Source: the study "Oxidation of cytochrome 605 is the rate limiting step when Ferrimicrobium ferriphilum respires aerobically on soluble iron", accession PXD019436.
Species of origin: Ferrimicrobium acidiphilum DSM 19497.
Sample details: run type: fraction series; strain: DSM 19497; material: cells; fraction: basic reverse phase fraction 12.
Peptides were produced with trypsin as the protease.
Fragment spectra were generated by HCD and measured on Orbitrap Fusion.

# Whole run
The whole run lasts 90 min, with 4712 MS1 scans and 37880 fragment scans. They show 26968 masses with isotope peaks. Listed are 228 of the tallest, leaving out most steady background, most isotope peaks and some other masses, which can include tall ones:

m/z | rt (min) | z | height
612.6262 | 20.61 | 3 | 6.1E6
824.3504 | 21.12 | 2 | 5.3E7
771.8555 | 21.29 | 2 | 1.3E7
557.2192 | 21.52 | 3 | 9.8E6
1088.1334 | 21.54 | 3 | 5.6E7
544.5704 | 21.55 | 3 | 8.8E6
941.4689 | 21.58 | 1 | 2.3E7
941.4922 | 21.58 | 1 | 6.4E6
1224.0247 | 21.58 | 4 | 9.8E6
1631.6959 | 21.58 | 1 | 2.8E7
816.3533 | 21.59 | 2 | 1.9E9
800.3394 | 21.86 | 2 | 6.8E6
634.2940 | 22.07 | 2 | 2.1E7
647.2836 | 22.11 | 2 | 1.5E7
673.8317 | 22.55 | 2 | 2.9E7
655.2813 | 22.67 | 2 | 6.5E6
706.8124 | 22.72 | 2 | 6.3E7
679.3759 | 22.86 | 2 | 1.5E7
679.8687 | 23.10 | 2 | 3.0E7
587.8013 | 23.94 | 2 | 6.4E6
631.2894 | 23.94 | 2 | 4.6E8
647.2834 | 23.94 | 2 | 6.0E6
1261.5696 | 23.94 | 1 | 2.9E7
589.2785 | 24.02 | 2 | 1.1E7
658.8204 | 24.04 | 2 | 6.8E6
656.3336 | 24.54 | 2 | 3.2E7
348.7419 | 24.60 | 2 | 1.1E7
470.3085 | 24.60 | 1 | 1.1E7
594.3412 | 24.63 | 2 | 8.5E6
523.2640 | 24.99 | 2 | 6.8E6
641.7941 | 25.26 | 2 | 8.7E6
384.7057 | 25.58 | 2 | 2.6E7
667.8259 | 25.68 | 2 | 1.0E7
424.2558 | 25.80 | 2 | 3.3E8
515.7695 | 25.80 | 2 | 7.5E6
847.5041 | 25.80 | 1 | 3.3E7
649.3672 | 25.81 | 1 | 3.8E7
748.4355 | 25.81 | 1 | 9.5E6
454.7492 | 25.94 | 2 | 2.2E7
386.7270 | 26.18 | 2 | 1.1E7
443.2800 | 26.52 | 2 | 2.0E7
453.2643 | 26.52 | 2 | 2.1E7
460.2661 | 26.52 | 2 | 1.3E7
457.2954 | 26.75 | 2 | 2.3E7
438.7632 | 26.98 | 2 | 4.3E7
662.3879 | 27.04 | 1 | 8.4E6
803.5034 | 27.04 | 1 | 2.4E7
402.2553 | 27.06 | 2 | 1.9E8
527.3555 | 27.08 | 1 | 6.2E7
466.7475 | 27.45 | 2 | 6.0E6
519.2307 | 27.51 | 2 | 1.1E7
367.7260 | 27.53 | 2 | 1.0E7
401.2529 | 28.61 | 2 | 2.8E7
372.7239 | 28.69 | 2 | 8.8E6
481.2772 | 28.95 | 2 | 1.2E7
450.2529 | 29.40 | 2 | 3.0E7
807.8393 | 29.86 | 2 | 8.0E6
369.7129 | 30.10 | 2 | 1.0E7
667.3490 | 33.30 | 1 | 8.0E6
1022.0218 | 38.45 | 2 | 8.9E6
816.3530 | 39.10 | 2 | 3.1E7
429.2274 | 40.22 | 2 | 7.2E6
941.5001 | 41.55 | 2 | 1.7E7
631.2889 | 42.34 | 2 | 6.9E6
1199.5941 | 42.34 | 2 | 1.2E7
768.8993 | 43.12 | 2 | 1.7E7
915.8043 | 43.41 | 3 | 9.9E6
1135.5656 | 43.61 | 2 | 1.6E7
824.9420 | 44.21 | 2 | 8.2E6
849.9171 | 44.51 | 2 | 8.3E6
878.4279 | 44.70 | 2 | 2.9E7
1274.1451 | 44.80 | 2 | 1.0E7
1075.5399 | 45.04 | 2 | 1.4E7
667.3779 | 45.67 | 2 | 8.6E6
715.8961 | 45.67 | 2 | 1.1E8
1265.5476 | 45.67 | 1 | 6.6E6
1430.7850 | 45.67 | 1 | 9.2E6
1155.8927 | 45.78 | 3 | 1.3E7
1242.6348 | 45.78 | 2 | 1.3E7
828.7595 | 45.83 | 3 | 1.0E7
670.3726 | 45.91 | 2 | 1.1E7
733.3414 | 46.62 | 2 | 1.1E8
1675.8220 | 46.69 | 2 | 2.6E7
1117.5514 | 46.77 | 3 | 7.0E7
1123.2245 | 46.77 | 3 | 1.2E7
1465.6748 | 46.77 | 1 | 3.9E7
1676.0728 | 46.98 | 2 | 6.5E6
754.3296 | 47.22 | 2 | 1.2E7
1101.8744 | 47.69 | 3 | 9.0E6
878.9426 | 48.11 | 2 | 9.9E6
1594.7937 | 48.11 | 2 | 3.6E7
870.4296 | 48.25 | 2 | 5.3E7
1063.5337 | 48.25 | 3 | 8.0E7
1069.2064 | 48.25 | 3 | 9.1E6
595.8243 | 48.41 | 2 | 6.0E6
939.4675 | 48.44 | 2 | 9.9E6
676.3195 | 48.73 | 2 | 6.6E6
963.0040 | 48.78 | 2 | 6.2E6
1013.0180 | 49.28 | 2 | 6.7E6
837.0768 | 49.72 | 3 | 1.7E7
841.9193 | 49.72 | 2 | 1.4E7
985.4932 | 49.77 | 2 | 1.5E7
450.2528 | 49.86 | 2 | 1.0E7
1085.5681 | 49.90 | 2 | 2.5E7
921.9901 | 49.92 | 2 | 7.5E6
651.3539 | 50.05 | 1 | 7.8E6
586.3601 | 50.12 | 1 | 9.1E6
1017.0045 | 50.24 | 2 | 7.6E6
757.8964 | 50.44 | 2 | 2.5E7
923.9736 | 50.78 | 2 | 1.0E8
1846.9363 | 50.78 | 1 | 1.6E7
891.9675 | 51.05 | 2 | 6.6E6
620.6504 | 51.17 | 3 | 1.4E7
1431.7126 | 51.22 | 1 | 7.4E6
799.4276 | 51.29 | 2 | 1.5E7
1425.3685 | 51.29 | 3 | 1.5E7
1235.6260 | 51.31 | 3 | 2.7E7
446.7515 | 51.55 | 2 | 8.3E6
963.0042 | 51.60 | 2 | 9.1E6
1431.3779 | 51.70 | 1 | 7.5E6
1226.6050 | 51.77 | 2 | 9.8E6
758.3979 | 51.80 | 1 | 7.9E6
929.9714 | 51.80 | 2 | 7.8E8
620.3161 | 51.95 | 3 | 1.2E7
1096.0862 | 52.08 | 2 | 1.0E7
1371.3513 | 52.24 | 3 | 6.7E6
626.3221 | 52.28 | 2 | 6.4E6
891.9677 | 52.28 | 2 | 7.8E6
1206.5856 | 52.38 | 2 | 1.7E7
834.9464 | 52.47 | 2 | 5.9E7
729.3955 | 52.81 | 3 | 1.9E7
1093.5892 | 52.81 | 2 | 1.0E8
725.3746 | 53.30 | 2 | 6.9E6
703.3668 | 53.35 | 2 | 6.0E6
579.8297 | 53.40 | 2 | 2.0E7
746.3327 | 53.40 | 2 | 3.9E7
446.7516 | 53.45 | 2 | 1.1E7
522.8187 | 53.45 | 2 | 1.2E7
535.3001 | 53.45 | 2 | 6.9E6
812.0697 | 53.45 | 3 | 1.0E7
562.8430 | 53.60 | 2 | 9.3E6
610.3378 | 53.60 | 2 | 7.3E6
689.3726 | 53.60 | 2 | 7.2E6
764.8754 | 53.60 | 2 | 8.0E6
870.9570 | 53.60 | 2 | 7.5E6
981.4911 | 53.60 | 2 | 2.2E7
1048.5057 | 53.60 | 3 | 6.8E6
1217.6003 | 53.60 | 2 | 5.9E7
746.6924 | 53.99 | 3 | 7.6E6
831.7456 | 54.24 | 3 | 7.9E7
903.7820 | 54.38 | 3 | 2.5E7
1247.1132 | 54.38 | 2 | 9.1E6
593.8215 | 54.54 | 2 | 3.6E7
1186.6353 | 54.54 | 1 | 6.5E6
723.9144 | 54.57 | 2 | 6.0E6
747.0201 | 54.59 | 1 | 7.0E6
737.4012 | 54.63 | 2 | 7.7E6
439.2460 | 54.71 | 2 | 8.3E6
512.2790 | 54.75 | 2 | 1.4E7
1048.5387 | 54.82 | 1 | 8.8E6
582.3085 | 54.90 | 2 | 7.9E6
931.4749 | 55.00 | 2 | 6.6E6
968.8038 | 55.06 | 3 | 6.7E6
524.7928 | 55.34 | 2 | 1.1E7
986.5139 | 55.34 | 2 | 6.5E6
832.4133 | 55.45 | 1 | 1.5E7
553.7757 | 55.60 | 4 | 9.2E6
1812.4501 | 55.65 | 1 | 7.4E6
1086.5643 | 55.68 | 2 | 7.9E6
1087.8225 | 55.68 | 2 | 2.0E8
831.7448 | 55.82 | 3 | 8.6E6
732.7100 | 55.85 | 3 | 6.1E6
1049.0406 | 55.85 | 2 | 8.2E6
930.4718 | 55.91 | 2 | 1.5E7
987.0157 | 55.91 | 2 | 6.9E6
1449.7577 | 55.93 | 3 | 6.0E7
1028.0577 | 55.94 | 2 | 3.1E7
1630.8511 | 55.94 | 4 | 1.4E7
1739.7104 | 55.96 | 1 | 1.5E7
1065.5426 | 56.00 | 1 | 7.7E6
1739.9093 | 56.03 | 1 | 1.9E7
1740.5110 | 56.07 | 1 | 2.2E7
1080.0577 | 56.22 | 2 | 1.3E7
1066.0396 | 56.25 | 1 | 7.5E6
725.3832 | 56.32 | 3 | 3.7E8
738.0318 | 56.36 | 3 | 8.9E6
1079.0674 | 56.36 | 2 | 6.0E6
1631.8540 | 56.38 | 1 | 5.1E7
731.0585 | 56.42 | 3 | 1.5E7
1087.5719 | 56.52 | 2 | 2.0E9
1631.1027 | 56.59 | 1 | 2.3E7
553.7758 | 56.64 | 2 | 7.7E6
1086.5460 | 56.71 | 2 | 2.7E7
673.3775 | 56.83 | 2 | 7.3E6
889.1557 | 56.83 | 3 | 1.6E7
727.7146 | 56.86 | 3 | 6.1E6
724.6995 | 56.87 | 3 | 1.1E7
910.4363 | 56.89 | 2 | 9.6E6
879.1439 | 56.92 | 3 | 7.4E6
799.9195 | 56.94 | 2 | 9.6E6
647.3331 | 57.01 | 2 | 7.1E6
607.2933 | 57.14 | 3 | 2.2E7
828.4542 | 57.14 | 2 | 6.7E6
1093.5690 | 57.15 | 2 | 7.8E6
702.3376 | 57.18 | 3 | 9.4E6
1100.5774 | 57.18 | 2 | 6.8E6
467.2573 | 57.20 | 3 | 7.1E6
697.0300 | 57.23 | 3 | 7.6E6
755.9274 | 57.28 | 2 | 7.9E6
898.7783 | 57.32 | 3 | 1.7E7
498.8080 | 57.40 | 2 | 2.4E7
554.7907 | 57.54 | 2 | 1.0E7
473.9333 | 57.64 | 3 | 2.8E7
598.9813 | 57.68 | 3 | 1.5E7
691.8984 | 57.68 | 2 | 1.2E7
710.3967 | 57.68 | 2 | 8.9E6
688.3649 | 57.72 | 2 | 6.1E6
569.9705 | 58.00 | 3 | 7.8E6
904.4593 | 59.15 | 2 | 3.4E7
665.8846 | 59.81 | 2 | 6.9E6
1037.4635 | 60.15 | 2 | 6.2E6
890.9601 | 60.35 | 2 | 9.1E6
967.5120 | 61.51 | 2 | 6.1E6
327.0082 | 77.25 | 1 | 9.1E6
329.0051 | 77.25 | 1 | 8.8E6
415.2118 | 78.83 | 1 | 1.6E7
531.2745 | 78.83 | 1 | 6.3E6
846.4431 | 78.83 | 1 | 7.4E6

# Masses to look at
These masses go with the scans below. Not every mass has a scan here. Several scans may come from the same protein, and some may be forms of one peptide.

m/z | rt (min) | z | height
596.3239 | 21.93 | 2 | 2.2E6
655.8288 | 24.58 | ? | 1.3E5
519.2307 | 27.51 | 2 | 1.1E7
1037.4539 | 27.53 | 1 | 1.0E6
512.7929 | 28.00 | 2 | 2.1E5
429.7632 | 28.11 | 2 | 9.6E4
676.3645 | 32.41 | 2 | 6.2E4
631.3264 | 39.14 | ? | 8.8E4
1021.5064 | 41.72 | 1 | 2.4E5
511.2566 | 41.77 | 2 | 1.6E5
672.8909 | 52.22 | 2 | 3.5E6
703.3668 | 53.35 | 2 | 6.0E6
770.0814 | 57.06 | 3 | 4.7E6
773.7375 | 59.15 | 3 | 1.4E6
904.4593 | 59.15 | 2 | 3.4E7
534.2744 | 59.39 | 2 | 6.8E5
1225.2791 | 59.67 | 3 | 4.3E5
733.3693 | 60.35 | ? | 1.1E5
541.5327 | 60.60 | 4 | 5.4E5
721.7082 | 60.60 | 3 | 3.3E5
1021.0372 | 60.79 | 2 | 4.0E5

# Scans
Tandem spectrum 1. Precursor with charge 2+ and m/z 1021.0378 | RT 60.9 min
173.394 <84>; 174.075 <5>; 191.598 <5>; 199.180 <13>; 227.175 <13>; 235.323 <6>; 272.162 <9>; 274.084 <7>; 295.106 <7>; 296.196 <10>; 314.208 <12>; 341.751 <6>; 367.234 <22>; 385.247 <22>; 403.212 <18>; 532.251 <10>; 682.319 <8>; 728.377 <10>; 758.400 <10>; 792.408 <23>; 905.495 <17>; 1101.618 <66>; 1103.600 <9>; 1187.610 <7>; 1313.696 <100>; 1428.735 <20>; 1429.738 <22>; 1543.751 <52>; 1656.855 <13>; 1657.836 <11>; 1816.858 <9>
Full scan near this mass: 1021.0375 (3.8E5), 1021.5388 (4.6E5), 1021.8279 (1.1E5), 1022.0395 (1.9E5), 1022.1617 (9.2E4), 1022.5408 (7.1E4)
Candidate: LLSAIDDPDPVLFLEPMR
Posterior probability: 0.99
Protein: Pyruvate dehydrogenase E1 component subunit beta (pdhB, A0A0D8FUC0)
Peak annotations:
y3	403.212
y4	532.251
y6	792.408
y7	905.495
y9	1101.618
y11	1313.696
y12	1428.735
y13	1543.751
y14	1656.855
b2	227.175
b3	314.208
b4	385.247
b7	728.377
b3-H2O	296.196
b4-H2O	367.234
a2	199.180
internal LSA	272.162
y12 isotope	1429.738

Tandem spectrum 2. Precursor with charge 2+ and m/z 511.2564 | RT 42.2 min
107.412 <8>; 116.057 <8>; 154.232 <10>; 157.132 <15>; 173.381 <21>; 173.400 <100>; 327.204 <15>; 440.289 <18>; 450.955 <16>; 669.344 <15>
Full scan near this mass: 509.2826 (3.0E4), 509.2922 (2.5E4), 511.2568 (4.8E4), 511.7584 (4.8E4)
Candidate: IAAAIMDVM(ox)A
Posterior probability: 0.30
Alternatives: IAAAIM(ox)DVMA [0.25]
Positional isomers that this scan does not fully resolve.
Protein: Acetoin:2,6-dichlorophenolindophenol oxidoreductase subunit beta (acoB, A0A0D8FYN8), if the peptide is right
Peak annotations, taking the likeliest candidate:
b4	327.204
b5	440.289
a2	157.132

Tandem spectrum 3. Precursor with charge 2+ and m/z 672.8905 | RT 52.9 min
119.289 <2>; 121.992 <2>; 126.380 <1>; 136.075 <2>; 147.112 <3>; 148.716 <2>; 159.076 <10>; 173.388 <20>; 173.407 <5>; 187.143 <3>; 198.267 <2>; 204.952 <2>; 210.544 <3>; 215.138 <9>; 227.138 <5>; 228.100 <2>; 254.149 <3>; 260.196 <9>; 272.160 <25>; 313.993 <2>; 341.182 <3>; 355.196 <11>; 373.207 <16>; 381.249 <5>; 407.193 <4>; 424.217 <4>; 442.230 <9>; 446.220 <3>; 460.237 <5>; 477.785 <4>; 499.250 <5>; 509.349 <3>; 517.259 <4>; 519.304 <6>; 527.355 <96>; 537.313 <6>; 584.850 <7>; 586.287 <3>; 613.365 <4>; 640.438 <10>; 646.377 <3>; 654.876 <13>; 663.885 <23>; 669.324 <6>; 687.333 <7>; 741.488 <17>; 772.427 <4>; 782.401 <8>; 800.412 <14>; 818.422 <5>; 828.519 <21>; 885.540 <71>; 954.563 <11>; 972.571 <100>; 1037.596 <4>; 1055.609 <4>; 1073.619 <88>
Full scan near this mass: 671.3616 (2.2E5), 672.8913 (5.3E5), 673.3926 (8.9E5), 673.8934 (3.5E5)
Candidate: TGLTSGSTIPGLLK
Posterior probability: 0.99
Protein: N,N-dimethylformamidase beta subunit-like C-terminal domain-containing protein (FEAC_25180, A0A0D8FRJ6)
Peak annotations:
y1	147.112
y2	260.196
y5	527.355
y6	640.438
y7	741.488
y8	828.519
y9	885.540
y10	972.571
y11	1073.619
y11++	537.313
b2	159.076
b3	272.160
b4	373.207
b5	460.237
b6	517.259
b9	818.422
y10-H2O	954.563
y10-H2O++	477.785
y11-H2O	1055.609
y12-H2O++	584.850
y13-H2O++	613.365
b3-H2O	254.149
b4-H2O	355.196
b5-H2O	442.230
b6-H2O	499.250
b7-H2O	586.287
b8-H2O	687.333
b9-H2O	800.412
precursor-H2O++	663.885
internal LT-CO	187.143
internal LT	215.138
internal IPGL	381.249

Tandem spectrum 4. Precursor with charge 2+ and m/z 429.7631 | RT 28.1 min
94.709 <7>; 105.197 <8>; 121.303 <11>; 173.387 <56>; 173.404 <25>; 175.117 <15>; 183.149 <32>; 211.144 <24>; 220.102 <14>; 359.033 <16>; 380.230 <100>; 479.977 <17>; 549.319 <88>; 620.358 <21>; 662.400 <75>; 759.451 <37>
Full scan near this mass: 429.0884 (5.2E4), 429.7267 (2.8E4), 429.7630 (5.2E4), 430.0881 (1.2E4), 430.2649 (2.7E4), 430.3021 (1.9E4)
Candidate: VPIQVFR
Posterior probability: 0.98
Protein: Uncharacterized protein (FEAC_14150, A0A0D8FV12)
Peak annotations:
y1	175.117
y4	549.319
y5	662.400
y6	759.451
y6++	380.230
internal PI-CO	183.149
internal PI	211.144

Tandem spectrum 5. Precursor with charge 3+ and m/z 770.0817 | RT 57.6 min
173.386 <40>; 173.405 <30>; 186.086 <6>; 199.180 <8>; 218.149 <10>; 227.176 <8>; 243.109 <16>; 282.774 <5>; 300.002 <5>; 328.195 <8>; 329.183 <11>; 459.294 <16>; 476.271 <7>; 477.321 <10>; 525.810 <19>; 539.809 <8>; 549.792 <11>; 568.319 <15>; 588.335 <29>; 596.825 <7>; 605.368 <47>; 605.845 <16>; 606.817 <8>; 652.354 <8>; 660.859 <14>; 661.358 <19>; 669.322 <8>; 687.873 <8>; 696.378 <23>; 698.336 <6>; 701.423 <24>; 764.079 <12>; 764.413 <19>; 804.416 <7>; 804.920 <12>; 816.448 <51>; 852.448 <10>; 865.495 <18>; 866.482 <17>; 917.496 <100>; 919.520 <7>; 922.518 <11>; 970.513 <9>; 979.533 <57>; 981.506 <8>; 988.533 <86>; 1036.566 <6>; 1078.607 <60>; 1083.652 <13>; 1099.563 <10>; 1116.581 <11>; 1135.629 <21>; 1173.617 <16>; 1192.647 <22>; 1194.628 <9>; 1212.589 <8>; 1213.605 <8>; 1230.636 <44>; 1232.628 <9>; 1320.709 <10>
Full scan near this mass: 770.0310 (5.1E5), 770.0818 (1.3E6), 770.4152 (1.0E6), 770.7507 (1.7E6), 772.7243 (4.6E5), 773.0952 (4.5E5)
Candidate: ILLHQPYGGVGGQATDIELQAK
Posterior probability: 0.99
Protein: ATP-dependent Clp protease proteolytic subunit (clpP, A0A0D8FXX7)
Peak annotations:
y2	218.149
y4	459.294
y5	588.335
y6	701.423
y7	816.448
y8	917.496
y9	988.533
y10	1116.581
y11	1173.617
y12	1230.636
y17++	852.448
b2	227.176
b4	477.321
b7	865.495
b8	922.518
b9	979.533
b10	1078.607
b10++	539.809
b11	1135.629
b11++	568.319
b12	1192.647
b12++	596.825
b13	1320.709
b13++	660.859
b14++	696.378
b16++	804.416
y3-NH3	329.183
y9-H2O	970.513
y10-NH3	1099.563
y10-H2O++	549.792
y12-NH3	1213.605
y12-H2O++	606.817
b13-NH3++	652.354
b14-NH3++	687.873
a2	199.180
precursor-H2O+++	764.079
precursor-NH3+++	764.413
internal GQ	186.086
internal GGQ	243.109
b13++ isotope	661.358
b16++ isotope	804.920

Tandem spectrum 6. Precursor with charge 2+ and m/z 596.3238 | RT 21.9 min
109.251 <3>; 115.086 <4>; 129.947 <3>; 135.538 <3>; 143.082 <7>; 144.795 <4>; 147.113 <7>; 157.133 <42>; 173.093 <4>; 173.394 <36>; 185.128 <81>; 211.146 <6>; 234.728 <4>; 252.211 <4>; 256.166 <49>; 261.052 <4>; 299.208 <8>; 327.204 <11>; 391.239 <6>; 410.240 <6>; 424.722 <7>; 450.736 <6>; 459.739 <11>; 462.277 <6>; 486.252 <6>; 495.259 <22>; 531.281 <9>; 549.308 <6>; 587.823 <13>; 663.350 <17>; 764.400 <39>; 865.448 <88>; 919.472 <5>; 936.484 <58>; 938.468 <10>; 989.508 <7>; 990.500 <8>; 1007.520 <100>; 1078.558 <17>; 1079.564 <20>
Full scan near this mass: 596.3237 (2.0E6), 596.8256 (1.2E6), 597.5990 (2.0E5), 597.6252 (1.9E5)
Candidate: LAAATTNSAMIK
Posterior probability: 0.99
Protein: Oligopeptide-binding protein AppA (appA2, A0A0D8FSY8)
Peak annotations:
y1	147.113
y3	391.239
y4	462.277
y5	549.308
y6	663.350
y7	764.400
y8	865.448
y9	936.484
y10	1007.520
y11	1078.558
b2	185.128
b3	256.166
b4	327.204
y9-H2O++	459.739
y10-H2O	989.508
y10-NH3	990.500
y10-H2O++	495.259
b5-H2O	410.240
a2	157.133
a4	299.208
internal AA-CO	115.086
internal AA	143.082
internal AT	173.093
y11 isotope	1079.564

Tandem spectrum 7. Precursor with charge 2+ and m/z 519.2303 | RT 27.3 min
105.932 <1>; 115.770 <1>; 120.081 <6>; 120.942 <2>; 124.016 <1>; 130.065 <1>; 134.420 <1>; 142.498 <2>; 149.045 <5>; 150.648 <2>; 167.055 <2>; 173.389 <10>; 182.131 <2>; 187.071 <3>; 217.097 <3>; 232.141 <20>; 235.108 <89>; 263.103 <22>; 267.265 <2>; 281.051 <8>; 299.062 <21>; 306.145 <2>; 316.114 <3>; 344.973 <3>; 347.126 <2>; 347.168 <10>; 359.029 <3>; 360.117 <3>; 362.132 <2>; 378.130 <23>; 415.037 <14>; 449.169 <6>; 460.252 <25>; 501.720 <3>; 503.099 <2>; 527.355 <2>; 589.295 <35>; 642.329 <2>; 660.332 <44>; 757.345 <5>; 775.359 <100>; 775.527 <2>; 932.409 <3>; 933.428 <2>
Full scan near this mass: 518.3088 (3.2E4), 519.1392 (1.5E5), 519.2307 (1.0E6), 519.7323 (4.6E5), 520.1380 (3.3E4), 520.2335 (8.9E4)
Candidate: DFDAELDGR
Posterior probability: 0.99
Protein: Serine hydroxymethyltransferase (glyA, A0A0D8FYN4)
Peak annotations:
y2	232.141
y3	347.168
y4	460.252
y5	589.295
y6	660.332
y7	775.359
b2	263.103
b3	378.130
b4	449.169
y7-H2O	757.345
b3-H2O	360.117
a2	235.108
internal DA	187.071
internal DAE	316.114
Imm-F	120.081

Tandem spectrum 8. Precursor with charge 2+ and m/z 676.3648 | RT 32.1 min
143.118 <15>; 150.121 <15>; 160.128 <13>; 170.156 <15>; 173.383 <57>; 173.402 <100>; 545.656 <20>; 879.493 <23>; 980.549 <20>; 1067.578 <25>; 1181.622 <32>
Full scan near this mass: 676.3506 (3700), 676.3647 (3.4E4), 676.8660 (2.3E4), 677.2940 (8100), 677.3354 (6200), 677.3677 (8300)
Candidate: AVNSTTLEFTLR
Posterior probability: 0.90
Protein: Oligopeptide-binding protein AppA (appA2, A0A0D8FSY8)
Peak annotations:
y7	879.493
y8	980.549
y9	1067.578
y10	1181.622
a2	143.118

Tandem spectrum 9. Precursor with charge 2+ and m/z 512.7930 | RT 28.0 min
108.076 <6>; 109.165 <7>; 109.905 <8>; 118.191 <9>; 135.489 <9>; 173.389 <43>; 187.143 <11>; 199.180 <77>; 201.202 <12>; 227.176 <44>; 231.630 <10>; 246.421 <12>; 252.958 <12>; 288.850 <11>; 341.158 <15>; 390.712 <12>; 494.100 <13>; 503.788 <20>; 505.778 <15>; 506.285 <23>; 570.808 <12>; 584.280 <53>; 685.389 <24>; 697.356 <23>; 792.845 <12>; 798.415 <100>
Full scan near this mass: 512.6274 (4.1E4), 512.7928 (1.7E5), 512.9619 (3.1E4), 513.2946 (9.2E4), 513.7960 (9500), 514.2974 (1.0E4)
Candidate: LLTLSGVHAN
Posterior probability: 0.85
Protein: Hydroxyacylglutathione hydrolase (gloB1, A0A0D8FVL8)
Peak annotations:
y3	341.158
y6	584.280
y7	697.356
y8	798.415
b2	227.176
a2	199.180
precursor-H2O++	503.788

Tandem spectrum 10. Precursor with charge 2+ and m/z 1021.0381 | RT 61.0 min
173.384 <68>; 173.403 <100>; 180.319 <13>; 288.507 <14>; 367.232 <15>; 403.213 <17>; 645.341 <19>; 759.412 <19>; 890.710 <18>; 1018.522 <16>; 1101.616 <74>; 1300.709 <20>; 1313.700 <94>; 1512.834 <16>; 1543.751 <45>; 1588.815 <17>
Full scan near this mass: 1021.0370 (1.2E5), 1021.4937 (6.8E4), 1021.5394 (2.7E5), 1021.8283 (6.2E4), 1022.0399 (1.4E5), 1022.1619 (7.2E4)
The same precursor as scan 1 and at about the same time. Shared peaks include scan 1's y3, y9, y11 and y13.
Candidate: LLSAIDDPDPVLFLEPMR
Posterior probability: 0.90
Protein: Pyruvate dehydrogenase E1 component subunit beta (pdhB, A0A0D8FUC0)
Peak annotations:
y3	403.213
y5	645.341
y9	1101.616
y11	1313.700
y13	1543.751
b4-H2O	367.232

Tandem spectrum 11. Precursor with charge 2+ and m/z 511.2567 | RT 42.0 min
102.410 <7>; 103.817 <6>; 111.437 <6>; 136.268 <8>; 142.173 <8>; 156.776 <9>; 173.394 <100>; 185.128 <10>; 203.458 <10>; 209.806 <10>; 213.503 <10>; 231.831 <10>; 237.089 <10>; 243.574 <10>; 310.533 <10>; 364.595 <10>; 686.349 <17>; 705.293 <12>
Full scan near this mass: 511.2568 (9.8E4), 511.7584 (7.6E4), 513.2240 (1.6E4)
Candidate: IAAAIMDVM(ox)A
Posterior probability: 0.90
Protein: Acetoin:2,6-dichlorophenolindophenol oxidoreductase subunit beta (acoB, A0A0D8FYN8)
Peak annotations:
y2	237.089
b2	185.128
b7	686.349

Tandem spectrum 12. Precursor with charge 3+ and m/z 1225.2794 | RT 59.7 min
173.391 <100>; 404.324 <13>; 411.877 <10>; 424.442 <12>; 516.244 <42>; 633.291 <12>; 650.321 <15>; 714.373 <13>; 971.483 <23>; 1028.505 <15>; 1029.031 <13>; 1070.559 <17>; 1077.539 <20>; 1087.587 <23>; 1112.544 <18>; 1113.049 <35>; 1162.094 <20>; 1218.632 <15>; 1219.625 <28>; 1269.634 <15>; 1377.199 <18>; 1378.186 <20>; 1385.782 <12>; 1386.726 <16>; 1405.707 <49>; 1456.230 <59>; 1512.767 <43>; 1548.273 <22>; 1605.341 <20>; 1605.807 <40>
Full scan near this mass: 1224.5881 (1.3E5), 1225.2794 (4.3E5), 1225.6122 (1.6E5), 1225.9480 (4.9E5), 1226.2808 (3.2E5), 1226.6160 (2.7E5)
Candidate: STLYNALTGSETLVAPHPFSTTESVVGEAVVPDER
Posterior probability: 0.90
Protein: Ribosome-binding ATPase YchF (ychF, A0A0D8FXZ4)
Peak annotations:
y4	516.244
y6	714.373
y9	971.483
y10	1070.559
y19++	1028.505
y21++	1112.544
y22++	1162.094
y23++	1218.632
y26++	1377.199
y27++	1405.707
y28++	1456.230
y29++	1512.767
y30++	1548.273
y31++	1605.341
b6	650.321
b6-NH3	633.291
precursor-NH3+++	1219.625
y21++ isotope	1113.049

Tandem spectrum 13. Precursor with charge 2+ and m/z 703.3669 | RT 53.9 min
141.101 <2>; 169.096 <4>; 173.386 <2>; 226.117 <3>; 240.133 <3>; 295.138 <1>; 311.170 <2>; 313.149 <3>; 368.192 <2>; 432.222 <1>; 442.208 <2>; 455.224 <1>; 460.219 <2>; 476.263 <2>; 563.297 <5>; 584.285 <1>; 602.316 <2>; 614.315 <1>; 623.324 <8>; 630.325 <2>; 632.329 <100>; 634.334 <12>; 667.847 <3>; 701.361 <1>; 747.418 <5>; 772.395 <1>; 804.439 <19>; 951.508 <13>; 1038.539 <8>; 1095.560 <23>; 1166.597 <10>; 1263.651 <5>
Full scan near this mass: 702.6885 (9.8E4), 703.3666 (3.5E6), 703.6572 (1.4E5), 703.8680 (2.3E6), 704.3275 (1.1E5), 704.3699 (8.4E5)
Candidate: AAPAGSFGIASGMLR
Posterior probability: 0.99
Protein: Antiseptic resistance protein (qacA1, A0A0D8FS87)
Peak annotations:
y4	476.263
y5	563.297
y6	634.334
y7	747.418
y8	804.439
y9	951.508
y10	1038.539
y11	1095.560
y12	1166.597
y13	1263.651
y13++	632.329
y14++	667.847
b3	240.133
b4	311.170
b5	368.192
b6	455.224
b9	772.395
y13-H2O++	623.324
b7-H2O	584.285
internal AP-CO	141.101
internal AP	169.096
internal PAG	226.117
internal PAGS	313.149
internal PAGSF	460.219

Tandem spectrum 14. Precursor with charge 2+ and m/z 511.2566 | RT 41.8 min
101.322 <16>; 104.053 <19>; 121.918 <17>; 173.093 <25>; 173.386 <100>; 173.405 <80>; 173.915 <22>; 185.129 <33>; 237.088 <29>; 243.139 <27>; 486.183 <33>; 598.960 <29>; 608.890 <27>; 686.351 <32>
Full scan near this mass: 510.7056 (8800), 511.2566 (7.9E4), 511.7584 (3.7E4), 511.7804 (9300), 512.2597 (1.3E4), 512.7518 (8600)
Same precursor as scan 11 and at about the same time. Shared peaks include that scan's b2, b7 and y2.
Candidate: IAAAIMDVM(ox)A
Posterior probability: 0.85
Protein: Acetoin:2,6-dichlorophenolindophenol oxidoreductase subunit beta (acoB, A0A0D8FYN8)
Peak annotations:
y2	237.088
b2	185.129
b7	686.351
y2-CH4SO	173.093
Imm-M	104.053

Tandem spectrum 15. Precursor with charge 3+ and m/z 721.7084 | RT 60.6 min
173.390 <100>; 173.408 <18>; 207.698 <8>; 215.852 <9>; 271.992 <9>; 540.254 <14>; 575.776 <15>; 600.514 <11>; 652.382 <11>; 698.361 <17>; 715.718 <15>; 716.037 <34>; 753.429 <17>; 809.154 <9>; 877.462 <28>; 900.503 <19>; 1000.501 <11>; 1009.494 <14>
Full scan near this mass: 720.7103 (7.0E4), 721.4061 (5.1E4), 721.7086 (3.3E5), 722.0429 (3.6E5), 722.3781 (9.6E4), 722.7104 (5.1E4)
Candidate: APEIHSDSLEALFTHTPGIK
Posterior probability: 0.90
Protein: Pyruvate dehydrogenase E1 component subunit beta (pdhB, A0A0D8FUC0)
Peak annotations:
y6	652.382
y7	753.429
y8	900.503
b10++	540.254
b11++	575.776
precursor-NH3+++	716.037

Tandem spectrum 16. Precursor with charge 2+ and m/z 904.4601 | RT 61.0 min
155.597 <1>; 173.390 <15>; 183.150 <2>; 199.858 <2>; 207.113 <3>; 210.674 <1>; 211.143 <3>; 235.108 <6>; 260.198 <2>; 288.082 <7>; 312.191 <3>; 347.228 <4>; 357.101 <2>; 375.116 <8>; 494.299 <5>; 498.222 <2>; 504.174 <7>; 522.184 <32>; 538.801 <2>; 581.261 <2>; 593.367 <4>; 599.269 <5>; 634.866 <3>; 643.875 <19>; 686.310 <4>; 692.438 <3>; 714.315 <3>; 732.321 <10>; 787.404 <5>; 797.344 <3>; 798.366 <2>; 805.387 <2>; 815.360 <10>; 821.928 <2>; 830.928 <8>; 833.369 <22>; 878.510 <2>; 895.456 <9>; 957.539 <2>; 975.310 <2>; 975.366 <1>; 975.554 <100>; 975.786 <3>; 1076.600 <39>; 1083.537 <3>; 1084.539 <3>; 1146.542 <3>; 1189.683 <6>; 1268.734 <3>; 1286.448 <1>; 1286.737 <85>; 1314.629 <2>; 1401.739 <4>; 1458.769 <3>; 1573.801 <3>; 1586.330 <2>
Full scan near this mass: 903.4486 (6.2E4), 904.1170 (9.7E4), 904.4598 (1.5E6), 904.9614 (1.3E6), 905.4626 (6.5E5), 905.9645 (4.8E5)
Candidate: not identified

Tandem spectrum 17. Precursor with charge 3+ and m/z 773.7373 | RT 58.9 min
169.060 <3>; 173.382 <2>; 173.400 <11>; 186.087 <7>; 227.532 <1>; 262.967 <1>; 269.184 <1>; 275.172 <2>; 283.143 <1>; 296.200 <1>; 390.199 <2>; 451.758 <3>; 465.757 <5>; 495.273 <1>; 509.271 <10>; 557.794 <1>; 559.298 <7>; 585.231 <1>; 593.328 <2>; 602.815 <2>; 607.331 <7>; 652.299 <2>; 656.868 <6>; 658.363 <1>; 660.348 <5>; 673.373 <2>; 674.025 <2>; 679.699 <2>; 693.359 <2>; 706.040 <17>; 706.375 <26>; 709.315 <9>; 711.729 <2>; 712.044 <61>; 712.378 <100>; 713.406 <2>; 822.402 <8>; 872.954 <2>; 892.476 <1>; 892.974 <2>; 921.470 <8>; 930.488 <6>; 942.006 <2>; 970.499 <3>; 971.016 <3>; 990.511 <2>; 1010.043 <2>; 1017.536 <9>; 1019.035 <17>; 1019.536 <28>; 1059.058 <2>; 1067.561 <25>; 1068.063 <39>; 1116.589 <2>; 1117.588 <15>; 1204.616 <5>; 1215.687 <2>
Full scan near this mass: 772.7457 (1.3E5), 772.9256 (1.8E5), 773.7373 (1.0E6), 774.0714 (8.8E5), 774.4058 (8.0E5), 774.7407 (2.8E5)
Candidate: ANPPGVEILSHSPVVIGFDN(deam)QK
Posterior probability: 0.85
Alternatives: ANPPGVEILSHSPVVIGFDNQ(deam)K [0.15]
Positional isomers that this scan does not fully resolve.
Protein: N,N-dimethylformamidase beta subunit-like C-terminal domain-containing protein (FEAC_25180, A0A0D8FRJ6)
Peak annotations, taking the likeliest candidate:
y2	275.172
y3	390.199
y5	652.299
y6	709.315
y7	822.402
y8	921.470
y10	1117.588
y10++	559.298
y11	1204.616
y11++	602.815
y16++	892.476
y17++	942.006
y18++	970.499
y19++	1019.035
y19+++	679.699
y20++	1067.561
y20+++	712.044
b2	186.087
b3	283.143
y19-H2O++	1010.043
y20-NH3++	1059.058
b2-NH3	169.060
internal PPGVEI	593.328
y20+++ isotope	712.378
y16++ isotope	892.974
y19++ isotope	1019.536
y20++ isotope	1068.063

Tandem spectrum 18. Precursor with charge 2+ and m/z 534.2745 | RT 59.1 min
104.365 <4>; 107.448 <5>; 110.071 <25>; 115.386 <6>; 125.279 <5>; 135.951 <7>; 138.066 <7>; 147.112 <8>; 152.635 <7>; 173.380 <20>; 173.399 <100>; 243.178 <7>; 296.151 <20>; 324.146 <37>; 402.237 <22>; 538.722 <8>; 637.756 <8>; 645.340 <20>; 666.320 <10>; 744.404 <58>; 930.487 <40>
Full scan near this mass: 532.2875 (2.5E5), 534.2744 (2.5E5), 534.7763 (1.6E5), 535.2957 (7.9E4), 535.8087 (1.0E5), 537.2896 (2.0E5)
Candidate: HWVGWPSAK
Posterior probability: 0.99
Protein: Oligopeptide-binding protein AppA (appA2, A0A0D8FSY8)
Peak annotations:
y1	147.112
y4	402.237
y6	645.340
y7	744.404
y8	930.487
b2	324.146
b5	666.320
a2	296.151
Imm-H	110.071

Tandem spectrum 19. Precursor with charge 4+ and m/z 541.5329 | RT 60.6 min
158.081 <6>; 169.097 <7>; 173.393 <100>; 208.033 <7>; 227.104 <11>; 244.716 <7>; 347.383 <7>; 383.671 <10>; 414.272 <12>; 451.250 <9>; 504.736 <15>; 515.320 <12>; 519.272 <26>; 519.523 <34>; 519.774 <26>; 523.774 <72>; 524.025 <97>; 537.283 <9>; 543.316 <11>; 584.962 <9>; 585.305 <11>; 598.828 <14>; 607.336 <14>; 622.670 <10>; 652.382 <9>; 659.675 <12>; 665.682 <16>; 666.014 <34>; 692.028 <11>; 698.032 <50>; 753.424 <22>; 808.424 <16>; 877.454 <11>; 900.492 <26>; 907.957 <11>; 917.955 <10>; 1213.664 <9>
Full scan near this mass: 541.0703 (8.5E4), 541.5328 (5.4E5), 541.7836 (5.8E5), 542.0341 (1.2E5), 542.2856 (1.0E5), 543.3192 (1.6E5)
The same neutral mass as scan 15, in a different charge state and at about the same time. Recurring here: that scan's y6, y7 and y8.
Candidate: APEIHSDSLEALFTHTPGIK
Posterior probability: 0.99
Protein: Pyruvate dehydrogenase E1 component subunit beta (pdhB, A0A0D8FUC0)
Peak annotations:
y4	414.272
y5	515.320
y6	652.382
y7	753.424
y8	900.492
y11	1213.664
y11++	607.336
y15++	808.424
y16+++	584.962
y17+++	622.670
y18+++	665.682
y19+++	698.032
y19++++	523.774
b2	169.097
y11-NH3++	598.828
precursor-NH3++++	537.283
y19++++ isotope	524.025
y18+++ isotope	666.014

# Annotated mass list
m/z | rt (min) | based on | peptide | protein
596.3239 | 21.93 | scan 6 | LAAATTNSAMIK | appA2
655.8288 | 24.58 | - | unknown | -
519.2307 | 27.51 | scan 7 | DFDAELDGR | glyA
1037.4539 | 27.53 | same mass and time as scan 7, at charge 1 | DFDAELDGR | glyA
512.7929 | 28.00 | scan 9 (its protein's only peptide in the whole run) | LLTLSGVHAN | gloB1 (rests on one peptide)
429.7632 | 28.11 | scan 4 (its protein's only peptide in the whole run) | VPIQVFR | Uncharacterized protein (A0A0D8FV12) (rests on one peptide)
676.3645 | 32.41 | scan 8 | AVNSTTLEFTLR | appA2
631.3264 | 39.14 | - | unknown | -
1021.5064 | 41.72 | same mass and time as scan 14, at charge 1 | IAAAIMDVM(ox)A | acoB
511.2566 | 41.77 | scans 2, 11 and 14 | IAAAIMDVM(ox)A | acoB
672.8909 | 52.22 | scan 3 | TGLTSGSTIPGLLK | N,N-dimethylformamidase beta subunit-like C-terminal domain-containing protein (A0A0D8FRJ6)
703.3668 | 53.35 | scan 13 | AAPAGSFGIASGMLR | qacA1
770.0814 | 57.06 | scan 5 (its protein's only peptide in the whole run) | ILLHQPYGGVGGQATDIELQAK | clpP (rests on one peptide)
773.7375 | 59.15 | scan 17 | ANPPGVEILSHSPVVIGFDN(deam)QK (site uncertain) | N,N-dimethylformamidase beta subunit-like C-terminal domain-containing protein (A0A0D8FRJ6)
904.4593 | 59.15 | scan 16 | unknown | -
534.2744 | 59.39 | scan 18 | HWVGWPSAK | appA2
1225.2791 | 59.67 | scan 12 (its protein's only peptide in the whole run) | STLYNALTGSETLVAPHPFSTTESVVGEAVVPDER | ychF (rests on one peptide)
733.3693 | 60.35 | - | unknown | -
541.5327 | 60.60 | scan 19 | APEIHSDSLEALFTHTPGIK | pdhB
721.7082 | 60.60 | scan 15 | APEIHSDSLEALFTHTPGIK | pdhB
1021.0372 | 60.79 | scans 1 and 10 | LLSAIDDPDPVLFLEPMR | pdhB

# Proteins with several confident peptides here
- Scans 1, 10, 15 and 19: 2 peptides of Pyruvate dehydrogenase E1 component subunit beta (pdhB, A0A0D8FUC0). These scans cover residues 125-144 and 158-175 of its 326 residues.
- Scans 3 and 17: 2 peptides of N,N-dimethylformamidase beta subunit-like C-terminal domain-containing protein (FEAC_25180, A0A0D8FRJ6). These scans cover residues 422-435 and 446-467 of its 542 residues.
- Scans 6, 8 and 18: 3 peptides of Oligopeptide-binding protein AppA (appA2, A0A0D8FSY8). These scans cover residues 106-117, 491-502 and 533-541 of its 564 residues.